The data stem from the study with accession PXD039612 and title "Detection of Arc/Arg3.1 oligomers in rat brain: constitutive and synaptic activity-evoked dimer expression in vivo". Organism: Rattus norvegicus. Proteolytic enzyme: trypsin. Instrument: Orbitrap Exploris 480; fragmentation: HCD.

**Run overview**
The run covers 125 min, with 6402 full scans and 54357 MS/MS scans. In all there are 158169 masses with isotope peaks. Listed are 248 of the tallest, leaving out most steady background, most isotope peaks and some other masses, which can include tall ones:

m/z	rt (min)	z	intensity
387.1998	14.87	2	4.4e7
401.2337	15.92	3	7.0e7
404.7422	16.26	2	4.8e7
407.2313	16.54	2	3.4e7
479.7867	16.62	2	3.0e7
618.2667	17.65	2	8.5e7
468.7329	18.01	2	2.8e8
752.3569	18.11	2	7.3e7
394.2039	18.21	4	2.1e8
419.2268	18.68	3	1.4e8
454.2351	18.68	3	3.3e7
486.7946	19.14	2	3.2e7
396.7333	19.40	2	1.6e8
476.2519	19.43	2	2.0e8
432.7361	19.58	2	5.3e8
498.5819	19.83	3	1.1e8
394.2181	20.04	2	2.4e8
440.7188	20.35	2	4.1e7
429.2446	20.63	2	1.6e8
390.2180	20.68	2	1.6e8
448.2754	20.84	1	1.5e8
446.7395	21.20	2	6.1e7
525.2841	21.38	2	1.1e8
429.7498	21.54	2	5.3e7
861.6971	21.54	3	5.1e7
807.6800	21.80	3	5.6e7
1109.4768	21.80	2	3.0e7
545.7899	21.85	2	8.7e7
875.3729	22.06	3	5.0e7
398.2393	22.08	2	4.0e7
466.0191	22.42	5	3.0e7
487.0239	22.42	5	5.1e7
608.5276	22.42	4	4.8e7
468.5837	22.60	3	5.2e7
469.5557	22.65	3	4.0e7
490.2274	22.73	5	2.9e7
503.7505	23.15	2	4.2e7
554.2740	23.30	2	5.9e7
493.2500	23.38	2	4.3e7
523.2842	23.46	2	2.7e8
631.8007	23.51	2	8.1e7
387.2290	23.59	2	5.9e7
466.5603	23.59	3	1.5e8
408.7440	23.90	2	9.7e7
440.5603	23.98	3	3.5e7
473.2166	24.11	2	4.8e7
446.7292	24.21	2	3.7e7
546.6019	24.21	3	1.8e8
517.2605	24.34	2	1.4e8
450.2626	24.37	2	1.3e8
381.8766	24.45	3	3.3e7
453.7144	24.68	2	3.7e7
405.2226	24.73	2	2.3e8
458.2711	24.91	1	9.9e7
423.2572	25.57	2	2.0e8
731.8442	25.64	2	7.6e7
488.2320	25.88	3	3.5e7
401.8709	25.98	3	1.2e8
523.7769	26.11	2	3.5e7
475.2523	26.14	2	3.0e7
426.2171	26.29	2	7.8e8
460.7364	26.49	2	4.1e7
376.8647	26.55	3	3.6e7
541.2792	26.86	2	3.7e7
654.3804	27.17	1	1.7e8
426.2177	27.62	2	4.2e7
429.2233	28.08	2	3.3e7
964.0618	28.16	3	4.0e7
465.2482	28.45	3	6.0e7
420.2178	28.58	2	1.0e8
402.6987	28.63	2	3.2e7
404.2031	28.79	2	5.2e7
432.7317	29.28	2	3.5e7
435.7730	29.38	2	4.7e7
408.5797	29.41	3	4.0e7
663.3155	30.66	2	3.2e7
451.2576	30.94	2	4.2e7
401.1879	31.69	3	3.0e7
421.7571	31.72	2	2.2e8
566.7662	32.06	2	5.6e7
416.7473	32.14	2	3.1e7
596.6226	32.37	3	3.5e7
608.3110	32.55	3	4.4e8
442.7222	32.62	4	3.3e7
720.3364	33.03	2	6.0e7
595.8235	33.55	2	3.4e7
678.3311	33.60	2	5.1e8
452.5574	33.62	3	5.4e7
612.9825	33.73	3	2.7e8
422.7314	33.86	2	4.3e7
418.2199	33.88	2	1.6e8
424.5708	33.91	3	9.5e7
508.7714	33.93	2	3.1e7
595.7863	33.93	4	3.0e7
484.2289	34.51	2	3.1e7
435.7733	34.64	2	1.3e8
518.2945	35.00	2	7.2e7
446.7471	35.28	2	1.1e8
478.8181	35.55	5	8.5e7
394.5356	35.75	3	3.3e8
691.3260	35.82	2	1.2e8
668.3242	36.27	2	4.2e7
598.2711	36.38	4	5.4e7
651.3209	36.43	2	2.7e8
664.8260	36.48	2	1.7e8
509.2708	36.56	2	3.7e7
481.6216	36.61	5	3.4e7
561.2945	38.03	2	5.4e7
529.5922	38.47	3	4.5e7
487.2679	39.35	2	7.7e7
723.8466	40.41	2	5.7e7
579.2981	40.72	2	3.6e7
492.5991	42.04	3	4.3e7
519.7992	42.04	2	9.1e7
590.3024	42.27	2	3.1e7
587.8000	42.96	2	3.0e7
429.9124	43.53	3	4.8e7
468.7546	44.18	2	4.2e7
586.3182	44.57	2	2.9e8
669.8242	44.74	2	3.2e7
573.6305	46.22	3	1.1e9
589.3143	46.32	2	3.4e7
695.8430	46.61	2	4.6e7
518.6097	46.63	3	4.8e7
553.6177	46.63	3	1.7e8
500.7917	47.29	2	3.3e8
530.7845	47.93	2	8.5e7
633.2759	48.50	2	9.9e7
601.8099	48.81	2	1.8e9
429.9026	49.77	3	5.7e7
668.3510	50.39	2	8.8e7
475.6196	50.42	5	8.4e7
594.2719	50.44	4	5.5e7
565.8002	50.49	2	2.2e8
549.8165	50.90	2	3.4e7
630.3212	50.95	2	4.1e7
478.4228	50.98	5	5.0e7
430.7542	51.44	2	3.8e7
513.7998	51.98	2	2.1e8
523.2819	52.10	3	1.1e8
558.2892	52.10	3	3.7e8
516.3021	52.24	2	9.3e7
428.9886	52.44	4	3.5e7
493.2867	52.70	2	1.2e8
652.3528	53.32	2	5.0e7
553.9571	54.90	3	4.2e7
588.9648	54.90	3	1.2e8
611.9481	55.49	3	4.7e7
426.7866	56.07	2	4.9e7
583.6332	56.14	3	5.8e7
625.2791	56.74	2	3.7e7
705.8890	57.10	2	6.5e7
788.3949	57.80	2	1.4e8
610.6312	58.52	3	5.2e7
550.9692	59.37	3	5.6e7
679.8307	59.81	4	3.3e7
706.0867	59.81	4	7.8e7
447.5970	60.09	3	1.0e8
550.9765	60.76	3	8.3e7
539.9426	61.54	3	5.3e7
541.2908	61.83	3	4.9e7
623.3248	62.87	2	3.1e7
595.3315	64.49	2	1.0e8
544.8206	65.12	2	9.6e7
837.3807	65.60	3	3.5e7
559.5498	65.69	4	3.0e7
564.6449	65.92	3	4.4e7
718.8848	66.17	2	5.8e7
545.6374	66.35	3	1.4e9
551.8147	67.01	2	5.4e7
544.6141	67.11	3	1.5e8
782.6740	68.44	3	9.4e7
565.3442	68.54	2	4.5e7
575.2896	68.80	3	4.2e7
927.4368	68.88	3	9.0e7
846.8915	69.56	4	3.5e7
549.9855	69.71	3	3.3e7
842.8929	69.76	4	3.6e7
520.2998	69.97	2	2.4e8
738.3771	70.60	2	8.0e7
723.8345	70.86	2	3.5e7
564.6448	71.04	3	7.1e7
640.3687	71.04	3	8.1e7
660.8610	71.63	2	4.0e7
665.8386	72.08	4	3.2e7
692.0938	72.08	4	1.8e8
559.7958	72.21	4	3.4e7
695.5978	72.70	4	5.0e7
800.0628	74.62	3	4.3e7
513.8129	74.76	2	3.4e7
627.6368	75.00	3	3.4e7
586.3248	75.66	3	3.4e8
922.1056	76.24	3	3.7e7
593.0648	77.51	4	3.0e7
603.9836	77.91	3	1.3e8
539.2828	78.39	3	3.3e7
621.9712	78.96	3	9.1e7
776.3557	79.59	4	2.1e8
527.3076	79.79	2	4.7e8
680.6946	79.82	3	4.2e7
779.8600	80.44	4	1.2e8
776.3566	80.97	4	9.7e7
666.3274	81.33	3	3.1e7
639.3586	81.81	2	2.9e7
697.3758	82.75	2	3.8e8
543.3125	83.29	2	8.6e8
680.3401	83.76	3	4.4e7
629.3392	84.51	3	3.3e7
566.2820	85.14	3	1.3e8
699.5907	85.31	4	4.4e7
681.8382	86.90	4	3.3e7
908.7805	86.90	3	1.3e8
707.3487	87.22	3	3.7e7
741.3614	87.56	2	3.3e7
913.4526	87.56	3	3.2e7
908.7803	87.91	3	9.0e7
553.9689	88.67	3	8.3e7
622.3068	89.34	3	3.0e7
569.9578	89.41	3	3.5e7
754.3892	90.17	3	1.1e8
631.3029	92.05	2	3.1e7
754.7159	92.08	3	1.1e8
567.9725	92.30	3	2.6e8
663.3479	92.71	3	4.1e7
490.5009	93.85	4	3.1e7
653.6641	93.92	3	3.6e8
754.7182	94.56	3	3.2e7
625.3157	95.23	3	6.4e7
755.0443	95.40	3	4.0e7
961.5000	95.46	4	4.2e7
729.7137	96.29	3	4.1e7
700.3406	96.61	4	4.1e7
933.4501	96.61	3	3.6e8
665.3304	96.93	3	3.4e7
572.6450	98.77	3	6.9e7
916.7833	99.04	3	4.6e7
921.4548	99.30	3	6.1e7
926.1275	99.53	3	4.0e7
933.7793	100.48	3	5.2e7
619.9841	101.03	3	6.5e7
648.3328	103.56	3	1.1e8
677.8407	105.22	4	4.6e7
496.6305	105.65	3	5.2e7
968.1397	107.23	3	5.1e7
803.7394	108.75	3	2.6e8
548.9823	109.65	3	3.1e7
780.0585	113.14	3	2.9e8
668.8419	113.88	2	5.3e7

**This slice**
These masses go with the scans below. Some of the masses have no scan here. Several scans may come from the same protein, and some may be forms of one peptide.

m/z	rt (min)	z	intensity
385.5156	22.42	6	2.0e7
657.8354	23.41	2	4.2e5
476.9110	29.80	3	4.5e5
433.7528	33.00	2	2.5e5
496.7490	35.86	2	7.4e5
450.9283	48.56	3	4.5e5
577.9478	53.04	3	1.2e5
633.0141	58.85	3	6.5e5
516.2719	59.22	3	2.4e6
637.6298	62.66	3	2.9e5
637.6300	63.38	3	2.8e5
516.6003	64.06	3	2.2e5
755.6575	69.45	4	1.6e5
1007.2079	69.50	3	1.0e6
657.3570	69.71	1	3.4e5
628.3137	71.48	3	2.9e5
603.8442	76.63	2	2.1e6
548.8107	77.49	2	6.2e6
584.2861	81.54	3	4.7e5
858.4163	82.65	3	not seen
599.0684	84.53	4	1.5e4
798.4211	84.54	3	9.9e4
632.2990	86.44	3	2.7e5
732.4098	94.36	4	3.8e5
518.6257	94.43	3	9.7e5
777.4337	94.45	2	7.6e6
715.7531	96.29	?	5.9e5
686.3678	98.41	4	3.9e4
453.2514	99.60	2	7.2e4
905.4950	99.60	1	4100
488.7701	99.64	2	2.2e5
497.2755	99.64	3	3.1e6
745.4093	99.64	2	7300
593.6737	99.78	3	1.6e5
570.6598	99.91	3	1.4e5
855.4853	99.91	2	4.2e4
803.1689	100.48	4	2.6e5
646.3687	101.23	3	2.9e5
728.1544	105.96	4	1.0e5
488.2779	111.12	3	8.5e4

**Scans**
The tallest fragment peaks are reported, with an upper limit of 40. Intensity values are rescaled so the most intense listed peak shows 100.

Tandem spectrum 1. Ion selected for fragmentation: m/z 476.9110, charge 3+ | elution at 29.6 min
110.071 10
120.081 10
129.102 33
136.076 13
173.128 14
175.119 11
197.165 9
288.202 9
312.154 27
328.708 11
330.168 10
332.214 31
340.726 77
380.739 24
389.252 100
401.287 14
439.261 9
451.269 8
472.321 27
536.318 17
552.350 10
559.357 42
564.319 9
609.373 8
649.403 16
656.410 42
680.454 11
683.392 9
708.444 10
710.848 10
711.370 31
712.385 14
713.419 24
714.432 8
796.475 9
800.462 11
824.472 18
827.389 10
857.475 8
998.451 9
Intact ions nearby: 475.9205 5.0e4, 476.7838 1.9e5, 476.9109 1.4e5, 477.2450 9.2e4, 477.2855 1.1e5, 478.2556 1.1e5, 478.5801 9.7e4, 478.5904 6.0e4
Peaks accounted for:
mz,ion
175.119,y1+
288.202,y2+
401.287,y3+
472.321,y4+
559.357,y5+
656.410,y6+
328.708,y6++
800.462,y8+
857.475,y9+
What it could be:
1. AGGGAGGSGGSGPSAILR: 99%
Protein: Voltage-dependent calcium channel gamma-8 subunit (Cacng8, Q8VHW5)

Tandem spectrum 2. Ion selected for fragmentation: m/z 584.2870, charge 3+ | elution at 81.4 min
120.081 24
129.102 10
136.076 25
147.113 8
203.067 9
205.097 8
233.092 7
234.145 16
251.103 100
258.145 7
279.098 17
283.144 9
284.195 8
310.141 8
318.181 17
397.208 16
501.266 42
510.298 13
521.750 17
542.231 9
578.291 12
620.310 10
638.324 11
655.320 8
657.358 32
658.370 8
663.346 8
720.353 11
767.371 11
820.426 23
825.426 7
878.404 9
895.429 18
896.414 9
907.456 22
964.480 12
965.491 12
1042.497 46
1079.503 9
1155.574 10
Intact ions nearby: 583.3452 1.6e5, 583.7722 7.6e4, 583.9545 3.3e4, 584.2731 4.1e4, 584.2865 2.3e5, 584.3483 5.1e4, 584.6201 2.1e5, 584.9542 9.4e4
Peaks accounted for:
mz,ion
147.113,y1+
501.266,y4+
638.324,y5+
767.371,y6+
895.429,y7+
1042.497,y8+
521.750,y8++
1155.574,y9+
578.291,y9++
663.346,y11++
279.098,b2+
129.102,y1-H2O+
258.145,y2-NH3+
620.310,y5-H2O+
878.404,y7-NH3+
251.103,a2+
205.097,internal FG
284.195,internal GLI
318.181,internal FGL
542.231,internal FQEH
120.081,immonium F
136.076,immonium Y
What it could be:
1. DYFGLIFQEHPEQK: 99%
Protein: Erythrocyte membrane protein band 4.1-like 2 (Epb41l2, A0A0G2K162)

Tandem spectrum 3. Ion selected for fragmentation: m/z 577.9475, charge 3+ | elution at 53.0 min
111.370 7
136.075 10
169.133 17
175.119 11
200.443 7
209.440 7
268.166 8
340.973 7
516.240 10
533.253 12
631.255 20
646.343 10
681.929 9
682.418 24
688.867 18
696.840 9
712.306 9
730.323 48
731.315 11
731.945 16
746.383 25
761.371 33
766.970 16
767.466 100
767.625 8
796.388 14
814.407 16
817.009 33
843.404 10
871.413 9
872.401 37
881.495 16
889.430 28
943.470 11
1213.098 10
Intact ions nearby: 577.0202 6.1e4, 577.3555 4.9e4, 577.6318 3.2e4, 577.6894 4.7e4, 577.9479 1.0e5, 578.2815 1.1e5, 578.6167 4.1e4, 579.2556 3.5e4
Peaks accounted for:
mz,ion
533.253,y4+
646.343,y5+
761.371,y6+
889.430,y7+
631.255,b5+
730.323,b6+
843.404,b7+
516.240,y4-NH3+
871.413,y7-H2O+
872.401,y7-NH3+
712.306,b6-H2O+
What it could be:
1. DKEEEVIQDIQEEK: 90%
Protein: Erythrocyte membrane protein band 4.1-like 2 (Epb41l2, A0A0G2K162)

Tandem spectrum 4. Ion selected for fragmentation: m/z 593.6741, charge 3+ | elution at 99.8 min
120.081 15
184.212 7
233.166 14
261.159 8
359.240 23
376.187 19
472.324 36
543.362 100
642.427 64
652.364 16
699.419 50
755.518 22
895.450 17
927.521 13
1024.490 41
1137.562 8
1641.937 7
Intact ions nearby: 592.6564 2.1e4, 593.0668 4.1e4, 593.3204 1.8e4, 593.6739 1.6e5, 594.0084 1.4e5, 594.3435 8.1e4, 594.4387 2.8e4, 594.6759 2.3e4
Peaks accounted for:
mz,ion
359.240,y3+
472.324,y4+
543.362,y5+
642.427,y6+
755.518,y7+
652.364,b6+
895.450,b8+
1024.490,b9+
1137.562,b10+
What it could be:
1. LPIVNDQDELVAIIAR: 90%
Protein: Inosine-5'-monophosphate dehydrogenase 1 (Impdh1, D3ZLZ7)

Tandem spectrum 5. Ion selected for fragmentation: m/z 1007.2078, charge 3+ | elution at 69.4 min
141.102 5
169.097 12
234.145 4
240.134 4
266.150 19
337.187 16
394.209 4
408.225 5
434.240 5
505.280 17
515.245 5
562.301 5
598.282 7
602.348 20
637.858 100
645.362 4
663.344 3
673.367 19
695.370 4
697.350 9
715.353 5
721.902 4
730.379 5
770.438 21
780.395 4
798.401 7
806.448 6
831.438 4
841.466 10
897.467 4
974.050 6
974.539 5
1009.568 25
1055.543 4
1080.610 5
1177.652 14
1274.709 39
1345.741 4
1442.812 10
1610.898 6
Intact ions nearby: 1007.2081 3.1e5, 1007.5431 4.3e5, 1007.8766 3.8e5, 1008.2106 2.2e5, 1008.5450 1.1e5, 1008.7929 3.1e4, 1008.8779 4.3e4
Peaks accounted for:
mz,ion
234.145,y2+
602.348,y6+
770.438,y8+
841.466,y9+
1009.568,y11+
505.280,y11++
1080.610,y12+
1177.652,y13+
1274.709,y14+
637.858,y14++
1345.741,y15+
673.367,y15++
1442.812,y16+
721.902,y16++
1610.898,y18+
974.050,y22++
515.245,b6+
715.353,b8+
598.282,b7-H2O+
697.350,b8-H2O+
798.401,b9-H2O+
897.467,b10-H2O+
1055.543,b12-H2O+
141.102,internal PA-CO
169.097,internal PA
240.134,internal PAA
266.150,internal PPA
337.187,internal PPAA
408.225,internal PAAPA
434.240,internal PPAAP
What it could be:
1. EAASGVTVTVTGPPAAPAPAPPAPAAPAPGTLSK: 90%
Protein: Voltage-dependent calcium channel gamma-8 subunit (Cacng8, Q8VHW5)

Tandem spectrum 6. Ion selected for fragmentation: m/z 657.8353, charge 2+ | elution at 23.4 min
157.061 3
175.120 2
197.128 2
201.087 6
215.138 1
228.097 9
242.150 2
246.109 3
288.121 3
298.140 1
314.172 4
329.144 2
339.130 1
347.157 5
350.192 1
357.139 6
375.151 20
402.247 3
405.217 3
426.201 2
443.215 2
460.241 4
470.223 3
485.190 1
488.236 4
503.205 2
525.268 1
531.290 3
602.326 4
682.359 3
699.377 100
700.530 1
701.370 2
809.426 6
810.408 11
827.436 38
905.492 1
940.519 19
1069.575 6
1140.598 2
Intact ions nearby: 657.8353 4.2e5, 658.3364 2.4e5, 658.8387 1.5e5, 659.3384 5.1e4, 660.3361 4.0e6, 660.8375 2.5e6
Peaks accounted for:
mz,ion
175.120,y1+
402.247,y3+
531.290,y4+
602.326,y5+
699.377,y6+
350.192,y6++
827.436,y7+
940.519,y8+
1069.575,y9+
1140.598,y10+
246.109,b3+
375.151,b4+
488.236,b5+
682.359,y6-NH3+
809.426,y7-H2O+
810.408,y7-NH3+
405.217,y7-H2O++
157.061,b2-H2O+
228.097,b3-H2O+
357.139,b4-H2O+
470.223,b5-H2O+
347.157,a4+
460.241,a5+
201.087,internal AE
242.150,internal IQ
288.121,internal SAE
298.140,internal PAE
314.172,internal AEI
329.144,internal AEQ
426.201,internal QPAE
525.268,internal PAEQV
What it could be:
1. SSAEIQPAEQVR: 99%
Protein: Erythrocyte membrane protein band 4.1-like 2 (Epb41l2, A0A0G2K162)

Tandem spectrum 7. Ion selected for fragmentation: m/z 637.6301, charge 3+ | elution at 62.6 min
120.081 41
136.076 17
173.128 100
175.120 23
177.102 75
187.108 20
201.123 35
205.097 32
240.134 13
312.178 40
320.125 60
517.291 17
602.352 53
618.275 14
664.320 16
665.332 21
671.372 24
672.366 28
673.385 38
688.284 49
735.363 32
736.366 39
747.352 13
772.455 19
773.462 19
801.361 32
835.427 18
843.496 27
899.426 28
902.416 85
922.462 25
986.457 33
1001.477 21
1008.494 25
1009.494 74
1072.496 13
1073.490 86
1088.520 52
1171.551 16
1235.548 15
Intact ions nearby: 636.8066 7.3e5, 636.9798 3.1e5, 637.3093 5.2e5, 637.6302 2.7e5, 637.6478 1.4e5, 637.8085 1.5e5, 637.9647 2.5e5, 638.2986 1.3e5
Peaks accounted for: none made
What it could be: no peptide assigned

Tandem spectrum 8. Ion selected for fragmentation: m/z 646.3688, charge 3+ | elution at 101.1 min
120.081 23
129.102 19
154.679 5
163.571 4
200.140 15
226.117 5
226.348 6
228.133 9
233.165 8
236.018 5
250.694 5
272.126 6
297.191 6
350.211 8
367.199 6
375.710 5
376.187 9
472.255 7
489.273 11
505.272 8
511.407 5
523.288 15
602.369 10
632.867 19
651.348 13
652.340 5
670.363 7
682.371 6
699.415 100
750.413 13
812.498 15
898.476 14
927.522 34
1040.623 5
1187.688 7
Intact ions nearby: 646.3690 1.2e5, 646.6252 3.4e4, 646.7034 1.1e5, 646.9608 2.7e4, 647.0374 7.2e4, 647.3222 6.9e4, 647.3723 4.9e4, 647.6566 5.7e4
Peaks accounted for:
mz,ion
489.273,y4+
602.369,y5+
699.415,y6+
350.211,y6++
812.498,y7+
927.522,y8+
1040.623,y9+
1187.688,y10+
228.133,b2+
523.288,b5+
651.348,b7+
750.413,b8+
472.255,y4-NH3+
505.272,b5-H2O+
129.102,a1+
200.140,a2+
297.191,a3+
226.117,internal PAG
367.199,internal APTP
376.187,internal FID
120.081,immonium F
What it could be:
1. (+57.02)-VAPTPAGVFIDIPISNIR: 75%
Protein: Dihydrolipoyllysine-residue acetyltransferase component of pyruvate dehydrogenase complex, mitochondrial (Dlat, P08461), if the peptide is right

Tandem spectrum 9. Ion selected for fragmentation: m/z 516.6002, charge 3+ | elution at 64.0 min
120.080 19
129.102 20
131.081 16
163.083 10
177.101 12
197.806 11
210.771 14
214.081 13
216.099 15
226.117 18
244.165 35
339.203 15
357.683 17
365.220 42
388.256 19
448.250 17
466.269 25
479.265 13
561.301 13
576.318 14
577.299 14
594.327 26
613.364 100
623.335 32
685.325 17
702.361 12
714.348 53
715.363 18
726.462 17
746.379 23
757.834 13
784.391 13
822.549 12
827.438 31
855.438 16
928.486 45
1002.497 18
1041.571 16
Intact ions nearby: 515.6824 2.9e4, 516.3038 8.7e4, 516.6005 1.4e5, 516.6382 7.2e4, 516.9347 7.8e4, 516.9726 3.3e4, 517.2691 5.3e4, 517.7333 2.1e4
Peaks accounted for:
mz,ion
244.165,y2+
577.299,y5+
714.348,y6+
357.683,y6++
827.438,y7+
928.486,y8+
1041.571,y9+
623.335,y11++
702.361,y13++
129.102,y1-H2O+
214.081,b3-H2O+
216.099,internal SAG
120.080,immonium F
What it could be:
1. GSSAGFLTLHN(+0.98)AFPK: 95%
Protein: Voltage-dependent calcium channel gamma-8 subunit (Cacng8, Q8VHW5)

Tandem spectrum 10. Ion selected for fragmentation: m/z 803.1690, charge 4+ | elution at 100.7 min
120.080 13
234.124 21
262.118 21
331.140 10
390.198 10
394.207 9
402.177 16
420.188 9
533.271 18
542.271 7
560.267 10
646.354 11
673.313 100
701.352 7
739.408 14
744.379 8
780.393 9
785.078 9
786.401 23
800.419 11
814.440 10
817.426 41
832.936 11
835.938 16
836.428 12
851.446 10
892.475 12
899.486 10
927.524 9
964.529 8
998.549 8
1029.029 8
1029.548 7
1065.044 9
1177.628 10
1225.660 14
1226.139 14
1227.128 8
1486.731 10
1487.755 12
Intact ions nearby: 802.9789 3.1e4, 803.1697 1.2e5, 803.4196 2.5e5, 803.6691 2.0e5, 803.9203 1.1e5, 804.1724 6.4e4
Peaks accounted for:
mz,ion
390.198,y3+
673.313,y6+
786.401,y7+
899.486,y8+
1486.731,y14+
800.419,y15++
835.938,y16++
892.475,y17++
1029.029,y19++
785.078,y22+++
817.426,y23+++
262.118,b2+
420.188,b4+
533.271,b5+
646.354,b6+
331.140,b3-H2O+
402.177,b4-H2O+
234.124,a2+
394.207,internal PPQA
120.080,immonium F
What it could be:
1. NFSAIINPPQAC(+57.02)ILAIGASEDKLIPADNEK: 99%
Protein: Dihydrolipoyllysine-residue acetyltransferase component of pyruvate dehydrogenase complex, mitochondrial (Dlat, P08461)

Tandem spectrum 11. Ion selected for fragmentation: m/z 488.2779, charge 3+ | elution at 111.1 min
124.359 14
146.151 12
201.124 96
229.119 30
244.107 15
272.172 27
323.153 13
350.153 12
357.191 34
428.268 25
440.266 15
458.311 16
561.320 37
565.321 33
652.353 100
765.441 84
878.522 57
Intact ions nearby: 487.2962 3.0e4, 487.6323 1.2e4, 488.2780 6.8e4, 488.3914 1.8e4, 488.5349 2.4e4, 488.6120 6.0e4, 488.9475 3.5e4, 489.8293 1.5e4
Peaks accounted for:
mz,ion
272.172,y2+
565.321,y5+
652.353,y6+
765.441,y7+
878.522,y8+
561.320,y10++
229.119,b2+
201.124,a2+
244.107,internal GW
357.191,internal LGW
What it could be:
1. DLLGWLLSHGVPR: 99%
Protein: Friend virus susceptibility 1 (Fv1, F1LMA5)

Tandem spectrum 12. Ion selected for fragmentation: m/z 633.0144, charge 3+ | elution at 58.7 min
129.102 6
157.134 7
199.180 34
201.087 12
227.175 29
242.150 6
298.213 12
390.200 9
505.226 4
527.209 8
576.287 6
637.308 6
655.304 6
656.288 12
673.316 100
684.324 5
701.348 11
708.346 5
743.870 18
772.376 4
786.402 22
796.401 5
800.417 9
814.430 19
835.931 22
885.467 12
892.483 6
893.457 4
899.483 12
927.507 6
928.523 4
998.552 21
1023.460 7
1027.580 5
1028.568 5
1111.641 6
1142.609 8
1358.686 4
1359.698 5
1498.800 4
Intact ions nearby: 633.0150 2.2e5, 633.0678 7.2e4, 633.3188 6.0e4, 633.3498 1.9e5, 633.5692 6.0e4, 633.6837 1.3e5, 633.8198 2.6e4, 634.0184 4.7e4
Relative to scan 10, the neutral mass is about 1312.63 Da lighter. The peaks in common include scan 10's y3+, y6+, y7+, y8+, y15++, y16++ and y17++.
Peaks accounted for:
mz,ion
390.200,y3+
505.226,y4+
673.316,y6+
786.402,y7+
899.483,y8+
1027.580,y9+
1142.609,y10+
1358.686,y12+
743.870,y14++
800.417,y15++
835.931,y16++
892.483,y17++
227.175,b2+
298.213,b3+
998.552,b10+
1111.641,b11+
129.102,y1-H2O+
655.304,y6-H2O+
656.288,y6-NH3+
199.180,a2+
242.150,internal AIG
527.209,internal PADNE
1359.698,y12+ isotope
What it could be:
1. ILAIGASEDKLIPADNEK: 99%
Protein: Dihydrolipoyllysine-residue acetyltransferase component of pyruvate dehydrogenase complex, mitochondrial (Dlat, P08461)

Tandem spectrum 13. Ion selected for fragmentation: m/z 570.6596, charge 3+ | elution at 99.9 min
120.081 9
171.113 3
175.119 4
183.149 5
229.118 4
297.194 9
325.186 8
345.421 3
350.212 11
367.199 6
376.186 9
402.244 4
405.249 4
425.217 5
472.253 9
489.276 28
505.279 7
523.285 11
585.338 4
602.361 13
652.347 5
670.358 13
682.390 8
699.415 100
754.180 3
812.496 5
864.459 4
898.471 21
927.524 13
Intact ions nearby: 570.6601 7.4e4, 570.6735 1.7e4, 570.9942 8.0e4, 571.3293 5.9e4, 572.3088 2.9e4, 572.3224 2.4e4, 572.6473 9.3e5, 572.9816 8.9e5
Peaks accounted for:
mz,ion
175.119,y1+
402.244,y3+
489.276,y4+
602.361,y5+
699.415,y6+
350.212,y6++
812.496,y7+
927.524,y8+
367.199,b4+
523.285,b6+
670.358,b7+
898.471,b9+
472.253,y4-NH3+
585.338,y5-NH3+
682.390,y6-NH3+
505.279,b6-H2O+
652.347,b7-H2O+
171.113,a2+
229.118,internal ID
325.186,internal PAGV
376.186,internal FID
120.081,immonium F
What it could be:
1. PTPAGVFIDIPISNIR: 99%
Protein: Dihydrolipoyllysine-residue acetyltransferase component of pyruvate dehydrogenase complex, mitochondrial (Dlat, P08461)

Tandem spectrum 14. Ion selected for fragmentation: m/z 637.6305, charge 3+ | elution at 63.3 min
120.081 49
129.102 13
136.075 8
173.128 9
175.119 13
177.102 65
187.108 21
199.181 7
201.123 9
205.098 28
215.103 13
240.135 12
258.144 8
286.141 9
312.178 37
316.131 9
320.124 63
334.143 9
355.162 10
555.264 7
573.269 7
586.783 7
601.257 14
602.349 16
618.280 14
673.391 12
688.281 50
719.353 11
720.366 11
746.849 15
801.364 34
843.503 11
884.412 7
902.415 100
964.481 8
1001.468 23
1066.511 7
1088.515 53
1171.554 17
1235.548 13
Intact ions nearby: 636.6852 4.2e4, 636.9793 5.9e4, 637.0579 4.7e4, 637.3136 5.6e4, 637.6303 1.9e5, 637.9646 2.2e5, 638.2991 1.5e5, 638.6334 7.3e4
Peaks accounted for: none made
What it could be: unidentified

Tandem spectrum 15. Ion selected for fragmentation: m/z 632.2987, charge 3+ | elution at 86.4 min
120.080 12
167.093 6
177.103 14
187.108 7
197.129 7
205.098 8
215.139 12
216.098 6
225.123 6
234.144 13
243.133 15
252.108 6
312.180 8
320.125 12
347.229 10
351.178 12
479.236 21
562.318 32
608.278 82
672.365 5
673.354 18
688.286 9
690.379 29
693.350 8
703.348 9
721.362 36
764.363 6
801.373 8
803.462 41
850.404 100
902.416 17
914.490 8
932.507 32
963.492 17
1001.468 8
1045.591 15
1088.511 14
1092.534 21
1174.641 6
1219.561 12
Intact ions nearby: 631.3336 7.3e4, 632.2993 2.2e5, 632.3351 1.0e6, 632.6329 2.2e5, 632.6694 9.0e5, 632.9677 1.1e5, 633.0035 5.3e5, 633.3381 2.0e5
Peaks accounted for: none made
What it could be: no reliable match

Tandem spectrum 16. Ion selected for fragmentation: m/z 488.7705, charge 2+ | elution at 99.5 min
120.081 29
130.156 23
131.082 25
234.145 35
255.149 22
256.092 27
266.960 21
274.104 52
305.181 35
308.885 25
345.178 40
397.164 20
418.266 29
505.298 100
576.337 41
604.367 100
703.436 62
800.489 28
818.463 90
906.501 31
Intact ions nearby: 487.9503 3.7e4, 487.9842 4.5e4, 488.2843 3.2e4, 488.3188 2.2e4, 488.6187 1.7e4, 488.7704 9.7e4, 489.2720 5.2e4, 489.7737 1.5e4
Peaks accounted for:
mz,ion
234.145,y2+
305.181,y3+
418.266,y4+
505.298,y5+
604.367,y6+
703.436,y7+
818.463,y8+
274.104,b3+
256.092,b3-H2O+
131.082,a2+
What it could be:
1. ASDVVSLASK: 99%
Protein: Dihydrolipoyllysine-residue acetyltransferase component of pyruvate dehydrogenase complex, mitochondrial (Dlat, P08461)

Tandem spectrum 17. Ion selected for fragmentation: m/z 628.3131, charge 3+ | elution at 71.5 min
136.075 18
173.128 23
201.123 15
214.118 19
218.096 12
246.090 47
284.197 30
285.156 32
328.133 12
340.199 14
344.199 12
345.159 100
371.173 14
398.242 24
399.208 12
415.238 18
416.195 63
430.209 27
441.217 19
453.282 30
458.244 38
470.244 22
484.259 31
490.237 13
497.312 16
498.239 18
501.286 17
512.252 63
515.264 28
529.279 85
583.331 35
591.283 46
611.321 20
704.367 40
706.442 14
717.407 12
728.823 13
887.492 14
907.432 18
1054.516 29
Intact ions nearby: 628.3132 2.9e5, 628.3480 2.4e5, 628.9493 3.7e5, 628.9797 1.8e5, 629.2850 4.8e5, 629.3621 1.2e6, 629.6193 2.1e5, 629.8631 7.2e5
Peaks accounted for:
mz,ion
907.432,y7+
1054.516,y8+
728.823,y12++
201.123,b2+
415.238,y3-NH3+
173.128,a2+
What it could be:
1. VTLLDGTEFSC(+57.02)DLEKR: 90%
Protein: Erythrocyte membrane protein band 4.1-like 2 (Epb41l2, A0A0G2K162)

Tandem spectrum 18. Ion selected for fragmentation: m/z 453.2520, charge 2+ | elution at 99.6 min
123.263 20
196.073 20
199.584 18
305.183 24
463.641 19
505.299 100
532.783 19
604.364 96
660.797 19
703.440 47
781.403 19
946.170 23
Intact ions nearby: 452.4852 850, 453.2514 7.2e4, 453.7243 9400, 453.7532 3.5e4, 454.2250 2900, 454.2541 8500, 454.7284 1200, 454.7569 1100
Compared with scan 16, the neutral mass is about 71.04 Da lighter. Shared peaks include that scan's y3+, y5+, y6+ and y7+.
Peaks accounted for:
mz,ion
305.183,y3+
505.299,y5+
604.364,y6+
703.440,y7+
What it could be:
1. SDVVSLASK: 99%
Protein: Dihydrolipoyllysine-residue acetyltransferase component of pyruvate dehydrogenase complex, mitochondrial (Dlat, P08461)

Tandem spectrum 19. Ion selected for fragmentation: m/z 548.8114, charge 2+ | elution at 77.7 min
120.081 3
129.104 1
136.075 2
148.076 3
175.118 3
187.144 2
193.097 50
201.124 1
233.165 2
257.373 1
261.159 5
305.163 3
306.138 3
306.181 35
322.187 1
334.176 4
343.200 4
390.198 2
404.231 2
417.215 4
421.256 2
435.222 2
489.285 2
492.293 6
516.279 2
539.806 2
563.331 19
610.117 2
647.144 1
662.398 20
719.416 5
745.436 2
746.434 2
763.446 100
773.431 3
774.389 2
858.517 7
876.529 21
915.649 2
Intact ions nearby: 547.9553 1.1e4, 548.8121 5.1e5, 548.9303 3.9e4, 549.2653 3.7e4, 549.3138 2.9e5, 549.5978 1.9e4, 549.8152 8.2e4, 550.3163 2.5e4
Peaks accounted for:
mz,ion
175.118,y1+
322.187,y2+
662.398,y5+
763.446,y6+
334.176,b3+
435.222,b4+
305.163,y2-NH3+
745.436,y6-H2O+
417.215,b4-H2O+
306.181,a3+
539.806,precursor-H2O++
201.124,internal VT
233.165,internal LF-CO
261.159,internal LF
120.081,immonium F
136.075,immonium Y
What it could be:
1. AYVTLNLFR: 95%
Protein: Interferon 1ia1 (If1ia1, A0A7R8C352)

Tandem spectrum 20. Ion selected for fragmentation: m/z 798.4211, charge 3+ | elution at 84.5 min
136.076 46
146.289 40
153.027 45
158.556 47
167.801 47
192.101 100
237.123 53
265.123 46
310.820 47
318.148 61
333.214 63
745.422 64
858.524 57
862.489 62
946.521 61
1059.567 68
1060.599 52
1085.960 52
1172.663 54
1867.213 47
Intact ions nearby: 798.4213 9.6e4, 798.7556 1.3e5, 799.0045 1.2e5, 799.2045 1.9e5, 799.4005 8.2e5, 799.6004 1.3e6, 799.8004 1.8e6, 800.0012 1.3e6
Peaks accounted for:
mz,ion
333.214,y3+
745.422,y7+
1059.567,y10+
1172.663,y11+
265.123,b2+
318.148,b3-H2O+
237.123,a2+
136.076,immonium Y
What it could be:
1. YTALDKWTNQLNSLNQAVVSK: 90%
Protein: COP9 signalosome complex subunit 2 (Cops2, P61203)

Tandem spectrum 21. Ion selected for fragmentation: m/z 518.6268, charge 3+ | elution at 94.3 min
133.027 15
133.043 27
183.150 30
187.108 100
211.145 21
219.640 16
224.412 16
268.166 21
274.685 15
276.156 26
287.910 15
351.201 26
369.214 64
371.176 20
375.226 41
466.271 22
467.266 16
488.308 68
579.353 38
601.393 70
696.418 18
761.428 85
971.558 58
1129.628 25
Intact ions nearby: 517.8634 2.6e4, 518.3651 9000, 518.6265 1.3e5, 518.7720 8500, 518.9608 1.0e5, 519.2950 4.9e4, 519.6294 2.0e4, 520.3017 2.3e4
Peaks accounted for:
mz,ion
276.156,y2+
375.226,y3+
488.308,y4+
601.393,y5+
761.428,y6+
971.558,y8+
1129.628,y10+
187.108,a2+
183.150,internal PL-CO
211.145,internal PL
268.166,internal PLG
369.214,internal PLGT
371.176,internal PLC(+57.02)
579.353,internal PLGTPL
133.043,immonium C(cam)
What it could be:
1. DVPLGTPLC(+57.02)IIVEK: 99%
Protein: Dihydrolipoyllysine-residue acetyltransferase component of pyruvate dehydrogenase complex, mitochondrial (Dlat, P08461)

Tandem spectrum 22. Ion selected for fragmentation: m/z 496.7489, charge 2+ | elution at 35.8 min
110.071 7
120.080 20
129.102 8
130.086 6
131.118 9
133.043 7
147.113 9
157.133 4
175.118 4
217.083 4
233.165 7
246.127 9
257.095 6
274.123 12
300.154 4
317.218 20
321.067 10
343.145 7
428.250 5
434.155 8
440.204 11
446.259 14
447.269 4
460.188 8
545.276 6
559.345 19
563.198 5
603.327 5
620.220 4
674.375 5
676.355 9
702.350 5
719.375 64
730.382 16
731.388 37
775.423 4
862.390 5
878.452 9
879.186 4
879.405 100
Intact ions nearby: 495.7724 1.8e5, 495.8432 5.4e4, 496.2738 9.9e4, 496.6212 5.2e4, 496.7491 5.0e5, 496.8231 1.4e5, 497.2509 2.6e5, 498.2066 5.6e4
Peaks accounted for:
mz,ion
147.113,y1+
317.218,y3+
446.259,y4+
559.345,y5+
719.375,y6+
879.405,y7+
440.204,y7++
274.123,b2+
434.155,b3+
129.102,y1-H2O+
130.086,y1-NH3+
428.250,y4-H2O+
702.350,y6-NH3+
246.127,a2+
300.154,internal LEG
321.067,internal C(+57.02)C(+57.02)
460.188,internal C(+57.02)LEG
563.198,internal C(+57.02)C(+57.02)LE
133.043,immonium C(cam)
What it could be:
1. IC(+57.02)C(+57.02)LEGLK: 99%
Protein: Voltage-dependent calcium channel gamma-8 subunit (Cacng8, Q8VHW5)

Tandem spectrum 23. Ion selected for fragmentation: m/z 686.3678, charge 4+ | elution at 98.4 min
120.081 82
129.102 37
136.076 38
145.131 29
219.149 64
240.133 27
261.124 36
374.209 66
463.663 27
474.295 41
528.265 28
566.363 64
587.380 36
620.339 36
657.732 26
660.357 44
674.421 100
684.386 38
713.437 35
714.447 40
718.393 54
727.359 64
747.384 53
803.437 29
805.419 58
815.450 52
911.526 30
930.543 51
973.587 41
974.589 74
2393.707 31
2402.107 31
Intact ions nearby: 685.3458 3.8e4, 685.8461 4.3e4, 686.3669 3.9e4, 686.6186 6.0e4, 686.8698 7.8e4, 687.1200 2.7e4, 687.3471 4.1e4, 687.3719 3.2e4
Peaks accounted for:
mz,ion
474.295,y4+
587.380,y5+
674.421,y6+
930.543,y9+
620.339,b5+
974.589,b9+
219.149,a2+
374.209,internal PYL
120.081,immonium F
136.076,immonium Y
What it could be:
1. FVPYLIAGIQHGC(+57.02)QDIGAQSLSVLR: 90%
Protein: Inosine-5'-monophosphate dehydrogenase 1 (Impdh1, D3ZLZ7)

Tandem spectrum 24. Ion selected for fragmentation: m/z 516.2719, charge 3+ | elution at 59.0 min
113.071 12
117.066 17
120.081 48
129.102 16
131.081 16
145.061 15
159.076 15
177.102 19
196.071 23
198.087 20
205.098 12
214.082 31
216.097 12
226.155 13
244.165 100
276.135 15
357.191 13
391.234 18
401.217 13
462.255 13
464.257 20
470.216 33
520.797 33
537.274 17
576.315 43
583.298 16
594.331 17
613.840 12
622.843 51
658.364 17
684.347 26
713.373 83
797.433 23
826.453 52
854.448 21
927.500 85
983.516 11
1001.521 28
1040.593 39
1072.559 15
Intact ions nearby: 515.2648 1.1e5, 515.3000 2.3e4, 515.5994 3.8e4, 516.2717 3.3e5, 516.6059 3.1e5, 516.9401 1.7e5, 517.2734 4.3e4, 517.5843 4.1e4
Against scan 9, this peptide measures about 0.98 Da lighter. The peaks in common include scan 9's y2+. Moved by the same mass, divided by the ion's charge: that scan's y5+ to 576.315, y6+ to 713.373, y6++ to 357.191, y7+ to 826.453, y8+ to 927.500.
Peaks accounted for:
mz,ion
244.165,y2+
391.234,y3+
576.315,y5+
713.373,y6+
357.191,y6++
826.453,y7+
927.500,y8+
464.257,y8++
1040.593,y9+
520.797,y9++
594.331,y10++
622.843,y11++
658.364,y12++
145.061,b2+
129.102,y1-H2O+
226.155,y2-H2O+
613.840,y11-H2O++
214.082,b3-H2O+
117.066,a2+
131.081,internal SA-CO
159.076,internal SA
177.102,internal GF-CO
198.087,internal SAG-H2O
205.098,internal GF
216.097,internal SAG
276.135,internal AGF
470.216,internal HNAF
120.081,immonium F
What it could be:
1. GSSAGFLTLHNAFPK: 99%
Protein: Voltage-dependent calcium channel gamma-8 subunit (Cacng8, Q8VHW5)

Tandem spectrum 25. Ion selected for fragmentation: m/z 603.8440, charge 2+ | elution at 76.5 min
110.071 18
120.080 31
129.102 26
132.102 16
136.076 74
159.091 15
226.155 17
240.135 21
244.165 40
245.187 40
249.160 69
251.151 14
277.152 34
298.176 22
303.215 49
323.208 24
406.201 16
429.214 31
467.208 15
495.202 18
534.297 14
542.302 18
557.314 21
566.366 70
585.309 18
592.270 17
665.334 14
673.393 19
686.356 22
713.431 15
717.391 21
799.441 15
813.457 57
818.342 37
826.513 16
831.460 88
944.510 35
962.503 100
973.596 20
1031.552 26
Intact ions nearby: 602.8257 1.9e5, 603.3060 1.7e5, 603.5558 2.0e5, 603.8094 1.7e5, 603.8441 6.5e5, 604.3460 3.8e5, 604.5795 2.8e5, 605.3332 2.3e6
Peaks accounted for:
mz,ion
132.102,y1+
245.187,y2+
673.393,y6+
277.152,b2+
406.201,b3+
534.297,b4+
831.460,b7+
962.503,b8+
813.457,b7-H2O+
249.160,a2+
226.155,internal KP
298.176,internal PVT
429.214,internal PVTM
542.302,internal PVTML
136.076,immonium Y
What it could be:
1. YLEKPVTMLL: 99%
Protein: Dihydrolipoyllysine-residue acetyltransferase component of pyruvate dehydrogenase complex, mitochondrial (Dlat, P08461)

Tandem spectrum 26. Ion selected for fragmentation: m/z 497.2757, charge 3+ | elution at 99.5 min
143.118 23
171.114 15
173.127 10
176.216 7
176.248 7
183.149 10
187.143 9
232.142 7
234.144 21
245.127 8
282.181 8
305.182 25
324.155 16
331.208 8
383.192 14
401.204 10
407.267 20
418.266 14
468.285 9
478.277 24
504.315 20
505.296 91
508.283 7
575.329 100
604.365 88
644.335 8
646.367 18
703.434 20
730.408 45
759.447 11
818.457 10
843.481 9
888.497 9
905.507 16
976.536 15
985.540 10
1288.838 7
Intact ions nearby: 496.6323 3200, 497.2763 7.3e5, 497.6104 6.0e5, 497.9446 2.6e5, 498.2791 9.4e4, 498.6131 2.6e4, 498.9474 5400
Relative to scan 16, this peptide measures about 513.28 Da heavier. The two peak together, so the shorter may have broken off the longer in the ion source. Shared peaks include scan 16's y2+, y3+, y4+, y5+, y6+, y7+ and y8+.
Peaks accounted for:
mz,ion
234.144,y2+
305.182,y3+
418.266,y4+
505.296,y5+
604.365,y6+
703.434,y7+
818.457,y8+
905.507,y9+
976.536,y10+
171.114,b2+
401.204,b4+
383.192,b4-H2O+
143.118,a2+
What it could be:
1. GLETIASDVVSLASK: 99%
Protein: Dihydrolipoyllysine-residue acetyltransferase component of pyruvate dehydrogenase complex, mitochondrial (Dlat, P08461)

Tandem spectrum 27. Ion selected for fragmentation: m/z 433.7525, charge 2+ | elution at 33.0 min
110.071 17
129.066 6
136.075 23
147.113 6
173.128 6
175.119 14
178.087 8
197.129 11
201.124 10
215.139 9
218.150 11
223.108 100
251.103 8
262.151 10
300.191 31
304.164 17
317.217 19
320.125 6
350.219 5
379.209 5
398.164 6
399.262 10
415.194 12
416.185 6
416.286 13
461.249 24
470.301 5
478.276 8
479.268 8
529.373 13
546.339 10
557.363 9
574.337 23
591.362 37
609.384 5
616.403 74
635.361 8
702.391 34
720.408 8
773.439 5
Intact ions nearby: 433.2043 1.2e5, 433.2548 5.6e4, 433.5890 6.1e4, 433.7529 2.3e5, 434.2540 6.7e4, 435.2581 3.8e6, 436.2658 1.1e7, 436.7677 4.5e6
Peaks accounted for:
mz,ion
147.113,y1+
218.150,y2+
317.217,y3+
416.286,y4+
529.373,y5+
616.403,y6+
251.103,b2+
201.124,y2-NH3+
300.191,y3-NH3+
399.262,y4-NH3+
320.125,b3-H2O+
223.108,a2+
136.075,immonium Y
What it could be:
1. SYSLVVAK: 99%
Protein: Erythrocyte membrane protein band 4.1-like 2 (Epb41l2, A0A0G2K162)

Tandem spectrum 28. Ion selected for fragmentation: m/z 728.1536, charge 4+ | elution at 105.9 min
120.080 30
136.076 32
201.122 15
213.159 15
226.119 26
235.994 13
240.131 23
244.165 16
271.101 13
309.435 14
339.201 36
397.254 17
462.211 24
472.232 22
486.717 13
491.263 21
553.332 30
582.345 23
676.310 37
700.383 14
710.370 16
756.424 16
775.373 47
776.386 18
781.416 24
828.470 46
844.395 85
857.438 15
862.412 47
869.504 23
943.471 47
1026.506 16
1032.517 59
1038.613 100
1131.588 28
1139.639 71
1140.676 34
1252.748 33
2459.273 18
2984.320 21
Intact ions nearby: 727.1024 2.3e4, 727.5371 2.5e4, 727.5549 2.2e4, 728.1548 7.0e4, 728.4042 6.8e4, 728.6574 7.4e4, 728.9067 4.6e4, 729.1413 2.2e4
Peaks accounted for:
mz,ion
397.254,y3+
582.345,y5+
828.470,y7+
1038.613,y9+
1139.639,y10+
1252.748,y11+
462.211,b4+
676.310,b6+
775.373,b7+
862.412,b8+
1032.517,b10+
1131.588,b11+
844.395,b8-H2O+
943.471,b9-H2O+
472.232,b9-H2O++
213.159,internal IV
226.119,internal PAG
339.201,internal PAGL
120.080,immonium F
What it could be:
1. (-17.03)-QNHVVDVSVAVSTPAGLITPIVFNAHIK: 90%
Protein: Dihydrolipoyllysine-residue acetyltransferase component of pyruvate dehydrogenase complex, mitochondrial (Dlat, P08461)

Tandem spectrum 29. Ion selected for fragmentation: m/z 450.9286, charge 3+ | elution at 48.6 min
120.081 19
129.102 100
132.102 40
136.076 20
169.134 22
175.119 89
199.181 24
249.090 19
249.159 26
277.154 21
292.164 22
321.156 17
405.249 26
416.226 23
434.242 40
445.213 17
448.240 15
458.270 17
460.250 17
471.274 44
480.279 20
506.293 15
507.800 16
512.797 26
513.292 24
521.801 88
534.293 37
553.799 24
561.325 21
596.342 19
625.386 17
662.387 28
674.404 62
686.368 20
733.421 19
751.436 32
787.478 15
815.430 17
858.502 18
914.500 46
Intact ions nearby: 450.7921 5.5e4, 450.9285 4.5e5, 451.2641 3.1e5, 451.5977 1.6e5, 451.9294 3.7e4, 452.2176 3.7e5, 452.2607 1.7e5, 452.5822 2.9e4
Peaks accounted for:
mz,ion
132.102,y1+
292.164,b2+
405.249,b3+
534.293,b4+
662.387,b5+
858.502,b7+
480.279,b8++
553.799,b9++
521.801,y9-NH3++
471.274,b8-H2O++
445.213,internal PVTM(+15.99)
136.076,immonium Y
What it could be:
1. KYLEKPVTM(+15.99)LL: 99%
Protein: Dihydrolipoyllysine-residue acetyltransferase component of pyruvate dehydrogenase complex, mitochondrial (Dlat, P08461)

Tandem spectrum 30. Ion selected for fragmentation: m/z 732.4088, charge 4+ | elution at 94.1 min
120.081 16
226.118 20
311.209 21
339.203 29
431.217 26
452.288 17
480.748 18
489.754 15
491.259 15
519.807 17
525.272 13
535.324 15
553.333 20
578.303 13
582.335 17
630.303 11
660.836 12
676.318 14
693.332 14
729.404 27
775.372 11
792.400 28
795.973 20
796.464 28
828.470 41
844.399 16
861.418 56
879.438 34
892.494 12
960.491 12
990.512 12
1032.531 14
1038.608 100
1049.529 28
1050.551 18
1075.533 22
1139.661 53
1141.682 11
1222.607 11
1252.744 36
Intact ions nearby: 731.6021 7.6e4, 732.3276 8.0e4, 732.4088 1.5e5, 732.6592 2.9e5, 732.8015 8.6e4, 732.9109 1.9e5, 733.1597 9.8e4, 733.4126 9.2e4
Against scan 28, this peptide measures about 17.02 Da heavier. The peaks in common include scan 28's y5+, y7+, y9+, y10+ and y11+. Shifted by that mass: scan 28's b6+ to 693.332, b7+ to 792.400, b8+ to 879.438, b10+ to 1049.529.
Peaks accounted for:
mz,ion
582.335,y5+
729.404,y6+
828.470,y7+
1038.608,y9+
519.807,y9++
1139.661,y10+
1252.744,y11+
795.973,y15++
578.303,b5+
693.332,b6+
792.400,b7+
879.438,b8+
489.754,b9++
1049.529,b10+
525.272,b10++
775.372,b7-NH3+
861.418,b8-H2O+
431.217,b8-H2O++
960.491,b9-H2O+
480.748,b9-H2O++
226.118,internal PAG
339.203,internal PAGL
452.288,internal PAGLI
553.333,internal PAGLIT
120.081,immonium F
What it could be:
1. QNHVVDVSVAVSTPAGLITPIVFNAHIK: 90%
Protein: Dihydrolipoyllysine-residue acetyltransferase component of pyruvate dehydrogenase complex, mitochondrial (Dlat, P08461)

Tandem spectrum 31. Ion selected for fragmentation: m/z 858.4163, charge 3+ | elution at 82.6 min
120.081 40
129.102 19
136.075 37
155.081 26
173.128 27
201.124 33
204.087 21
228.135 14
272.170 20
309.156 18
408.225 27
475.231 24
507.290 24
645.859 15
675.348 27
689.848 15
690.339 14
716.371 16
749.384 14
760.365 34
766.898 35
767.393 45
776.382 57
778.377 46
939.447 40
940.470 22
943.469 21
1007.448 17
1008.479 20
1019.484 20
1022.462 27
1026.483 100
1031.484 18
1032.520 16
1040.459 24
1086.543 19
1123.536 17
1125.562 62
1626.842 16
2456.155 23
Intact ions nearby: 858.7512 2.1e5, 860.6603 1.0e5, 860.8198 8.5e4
Peaks accounted for:
mz,ion
475.231,y4+
675.348,y6+
776.382,y7+
939.447,y8+
1026.483,y9+
1125.562,y10+
689.848,y13++
766.898,y15++
1040.459,b11+
1008.479,y9-H2O+
1022.462,b11-H2O+
155.081,internal PG
173.128,internal TV-CO
201.124,internal TV
228.135,internal VQ
309.156,internal GPPG
408.225,internal PGPGV
507.290,internal PGPGVV
120.081,immonium F
136.075,immonium Y
767.393,y15++ isotope
What it could be:
1. DFPGPPGEGSVPGPGVVSYTTVQDGR with an M+1 precursor: 90%
Protein: Erythrocyte membrane protein band 4.1-like 2 (Epb41l2, A0A0G2K162)

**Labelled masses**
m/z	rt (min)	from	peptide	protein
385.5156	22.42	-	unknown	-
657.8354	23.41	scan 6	SSAEIQPAEQVR	Epb41l2
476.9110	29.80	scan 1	AGGGAGGSGGSGPSAILR	Cacng8
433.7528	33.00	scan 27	SYSLVVAK	Epb41l2
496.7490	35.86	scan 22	IC(+57.02)C(+57.02)LEGLK	Cacng8
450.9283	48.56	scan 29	KYLEKPVTM(+15.99)LL	Dlat
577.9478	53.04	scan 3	DKEEEVIQDIQEEK	Epb41l2
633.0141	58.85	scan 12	ILAIGASEDKLIPADNEK	Dlat
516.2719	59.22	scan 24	GSSAGFLTLHNAFPK	Cacng8
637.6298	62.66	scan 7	unknown	-
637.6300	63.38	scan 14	unknown	-
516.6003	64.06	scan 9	GSSAGFLTLHN(+0.98)AFPK	Cacng8
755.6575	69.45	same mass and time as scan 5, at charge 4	EAASGVTVTVTGPPAAPAPAPPAPAAPAPGTLSK	Cacng8
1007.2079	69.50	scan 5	EAASGVTVTVTGPPAAPAPAPPAPAAPAPGTLSK	Cacng8
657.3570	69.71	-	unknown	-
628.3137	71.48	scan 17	VTLLDGTEFSC(+57.02)DLEKR	Epb41l2
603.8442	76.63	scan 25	YLEKPVTMLL	Dlat
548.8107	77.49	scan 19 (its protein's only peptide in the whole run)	AYVTLNLFR	If1ia1 (rests on one peptide)
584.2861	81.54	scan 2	DYFGLIFQEHPEQK	Epb41l2
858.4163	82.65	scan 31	DFPGPPGEGSVPGPGVVSYTTVQDGR with an M+1 precursor	Epb41l2
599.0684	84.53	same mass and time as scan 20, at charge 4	YTALDKWTNQLNSLNQAVVSK	Cops2
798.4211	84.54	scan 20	YTALDKWTNQLNSLNQAVVSK	Cops2
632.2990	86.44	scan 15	unknown	-
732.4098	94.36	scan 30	QNHVVDVSVAVSTPAGLITPIVFNAHIK	Dlat
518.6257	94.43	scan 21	DVPLGTPLC(+57.02)IIVEK	Dlat
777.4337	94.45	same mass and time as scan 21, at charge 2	DVPLGTPLC(+57.02)IIVEK	Dlat
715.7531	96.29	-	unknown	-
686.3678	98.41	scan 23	FVPYLIAGIQHGC(+57.02)QDIGAQSLSVLR	Impdh1
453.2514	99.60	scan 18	SDVVSLASK	Dlat
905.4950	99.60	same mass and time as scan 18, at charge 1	SDVVSLASK	Dlat
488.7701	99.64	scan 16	ASDVVSLASK	Dlat
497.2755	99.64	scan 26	GLETIASDVVSLASK	Dlat
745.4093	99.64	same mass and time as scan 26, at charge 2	GLETIASDVVSLASK	Dlat
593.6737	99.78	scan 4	LPIVNDQDELVAIIAR	Impdh1
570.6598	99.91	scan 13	PTPAGVFIDIPISNIR	Dlat
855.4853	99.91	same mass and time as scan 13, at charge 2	PTPAGVFIDIPISNIR	Dlat
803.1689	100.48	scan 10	NFSAIINPPQAC(+57.02)ILAIGASEDKLIPADNEK	Dlat
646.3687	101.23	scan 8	(+57.02)-VAPTPAGVFIDIPISNIR (uncertain)	Dlat, if the peptide is right
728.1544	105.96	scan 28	(-17.03)-QNHVVDVSVAVSTPAGLITPIVFNAHIK	Dlat
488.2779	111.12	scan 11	DLLGWLLSHGVPR	Fv1

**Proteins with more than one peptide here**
- Scans 1, 5, 9, 22 and 24: 4 peptides of Voltage-dependent calcium channel gamma-8 subunit (Cacng8, Q8VHW5). These scans cover residues 89-96, 244-261 and 356-404 of its 421 residues.
- Scans 2, 3, 6, 17, 27 and 31: 6 peptides of Erythrocyte membrane protein band 4.1-like 2 (Epb41l2, A0A0G2K162). These scans cover residues 87-94, 153-164, 166-179, 217-232, 252-265 and 561-586 of its 1048 residues.
- Scans 4 and 23: 2 peptides of Inosine-5'-monophosphate dehydrogenase 1 (Impdh1, D3ZLZ7). These scans cover residues 209-224 and 456-480 of its 514 residues.
- Scans 10, 12, 13, 16, 18, 21, 25, 26, 28, 29 and 30: 10 peptides of Dihydrolipoyllysine-residue acetyltransferase component of pyruvate dehydrogenase complex, mitochondrial (Dlat, P08461). These scans cover residues 273-286, 399-414, 490-532, 560-589 and 622-632 of its 632 residues. Scan 8 may belong here too.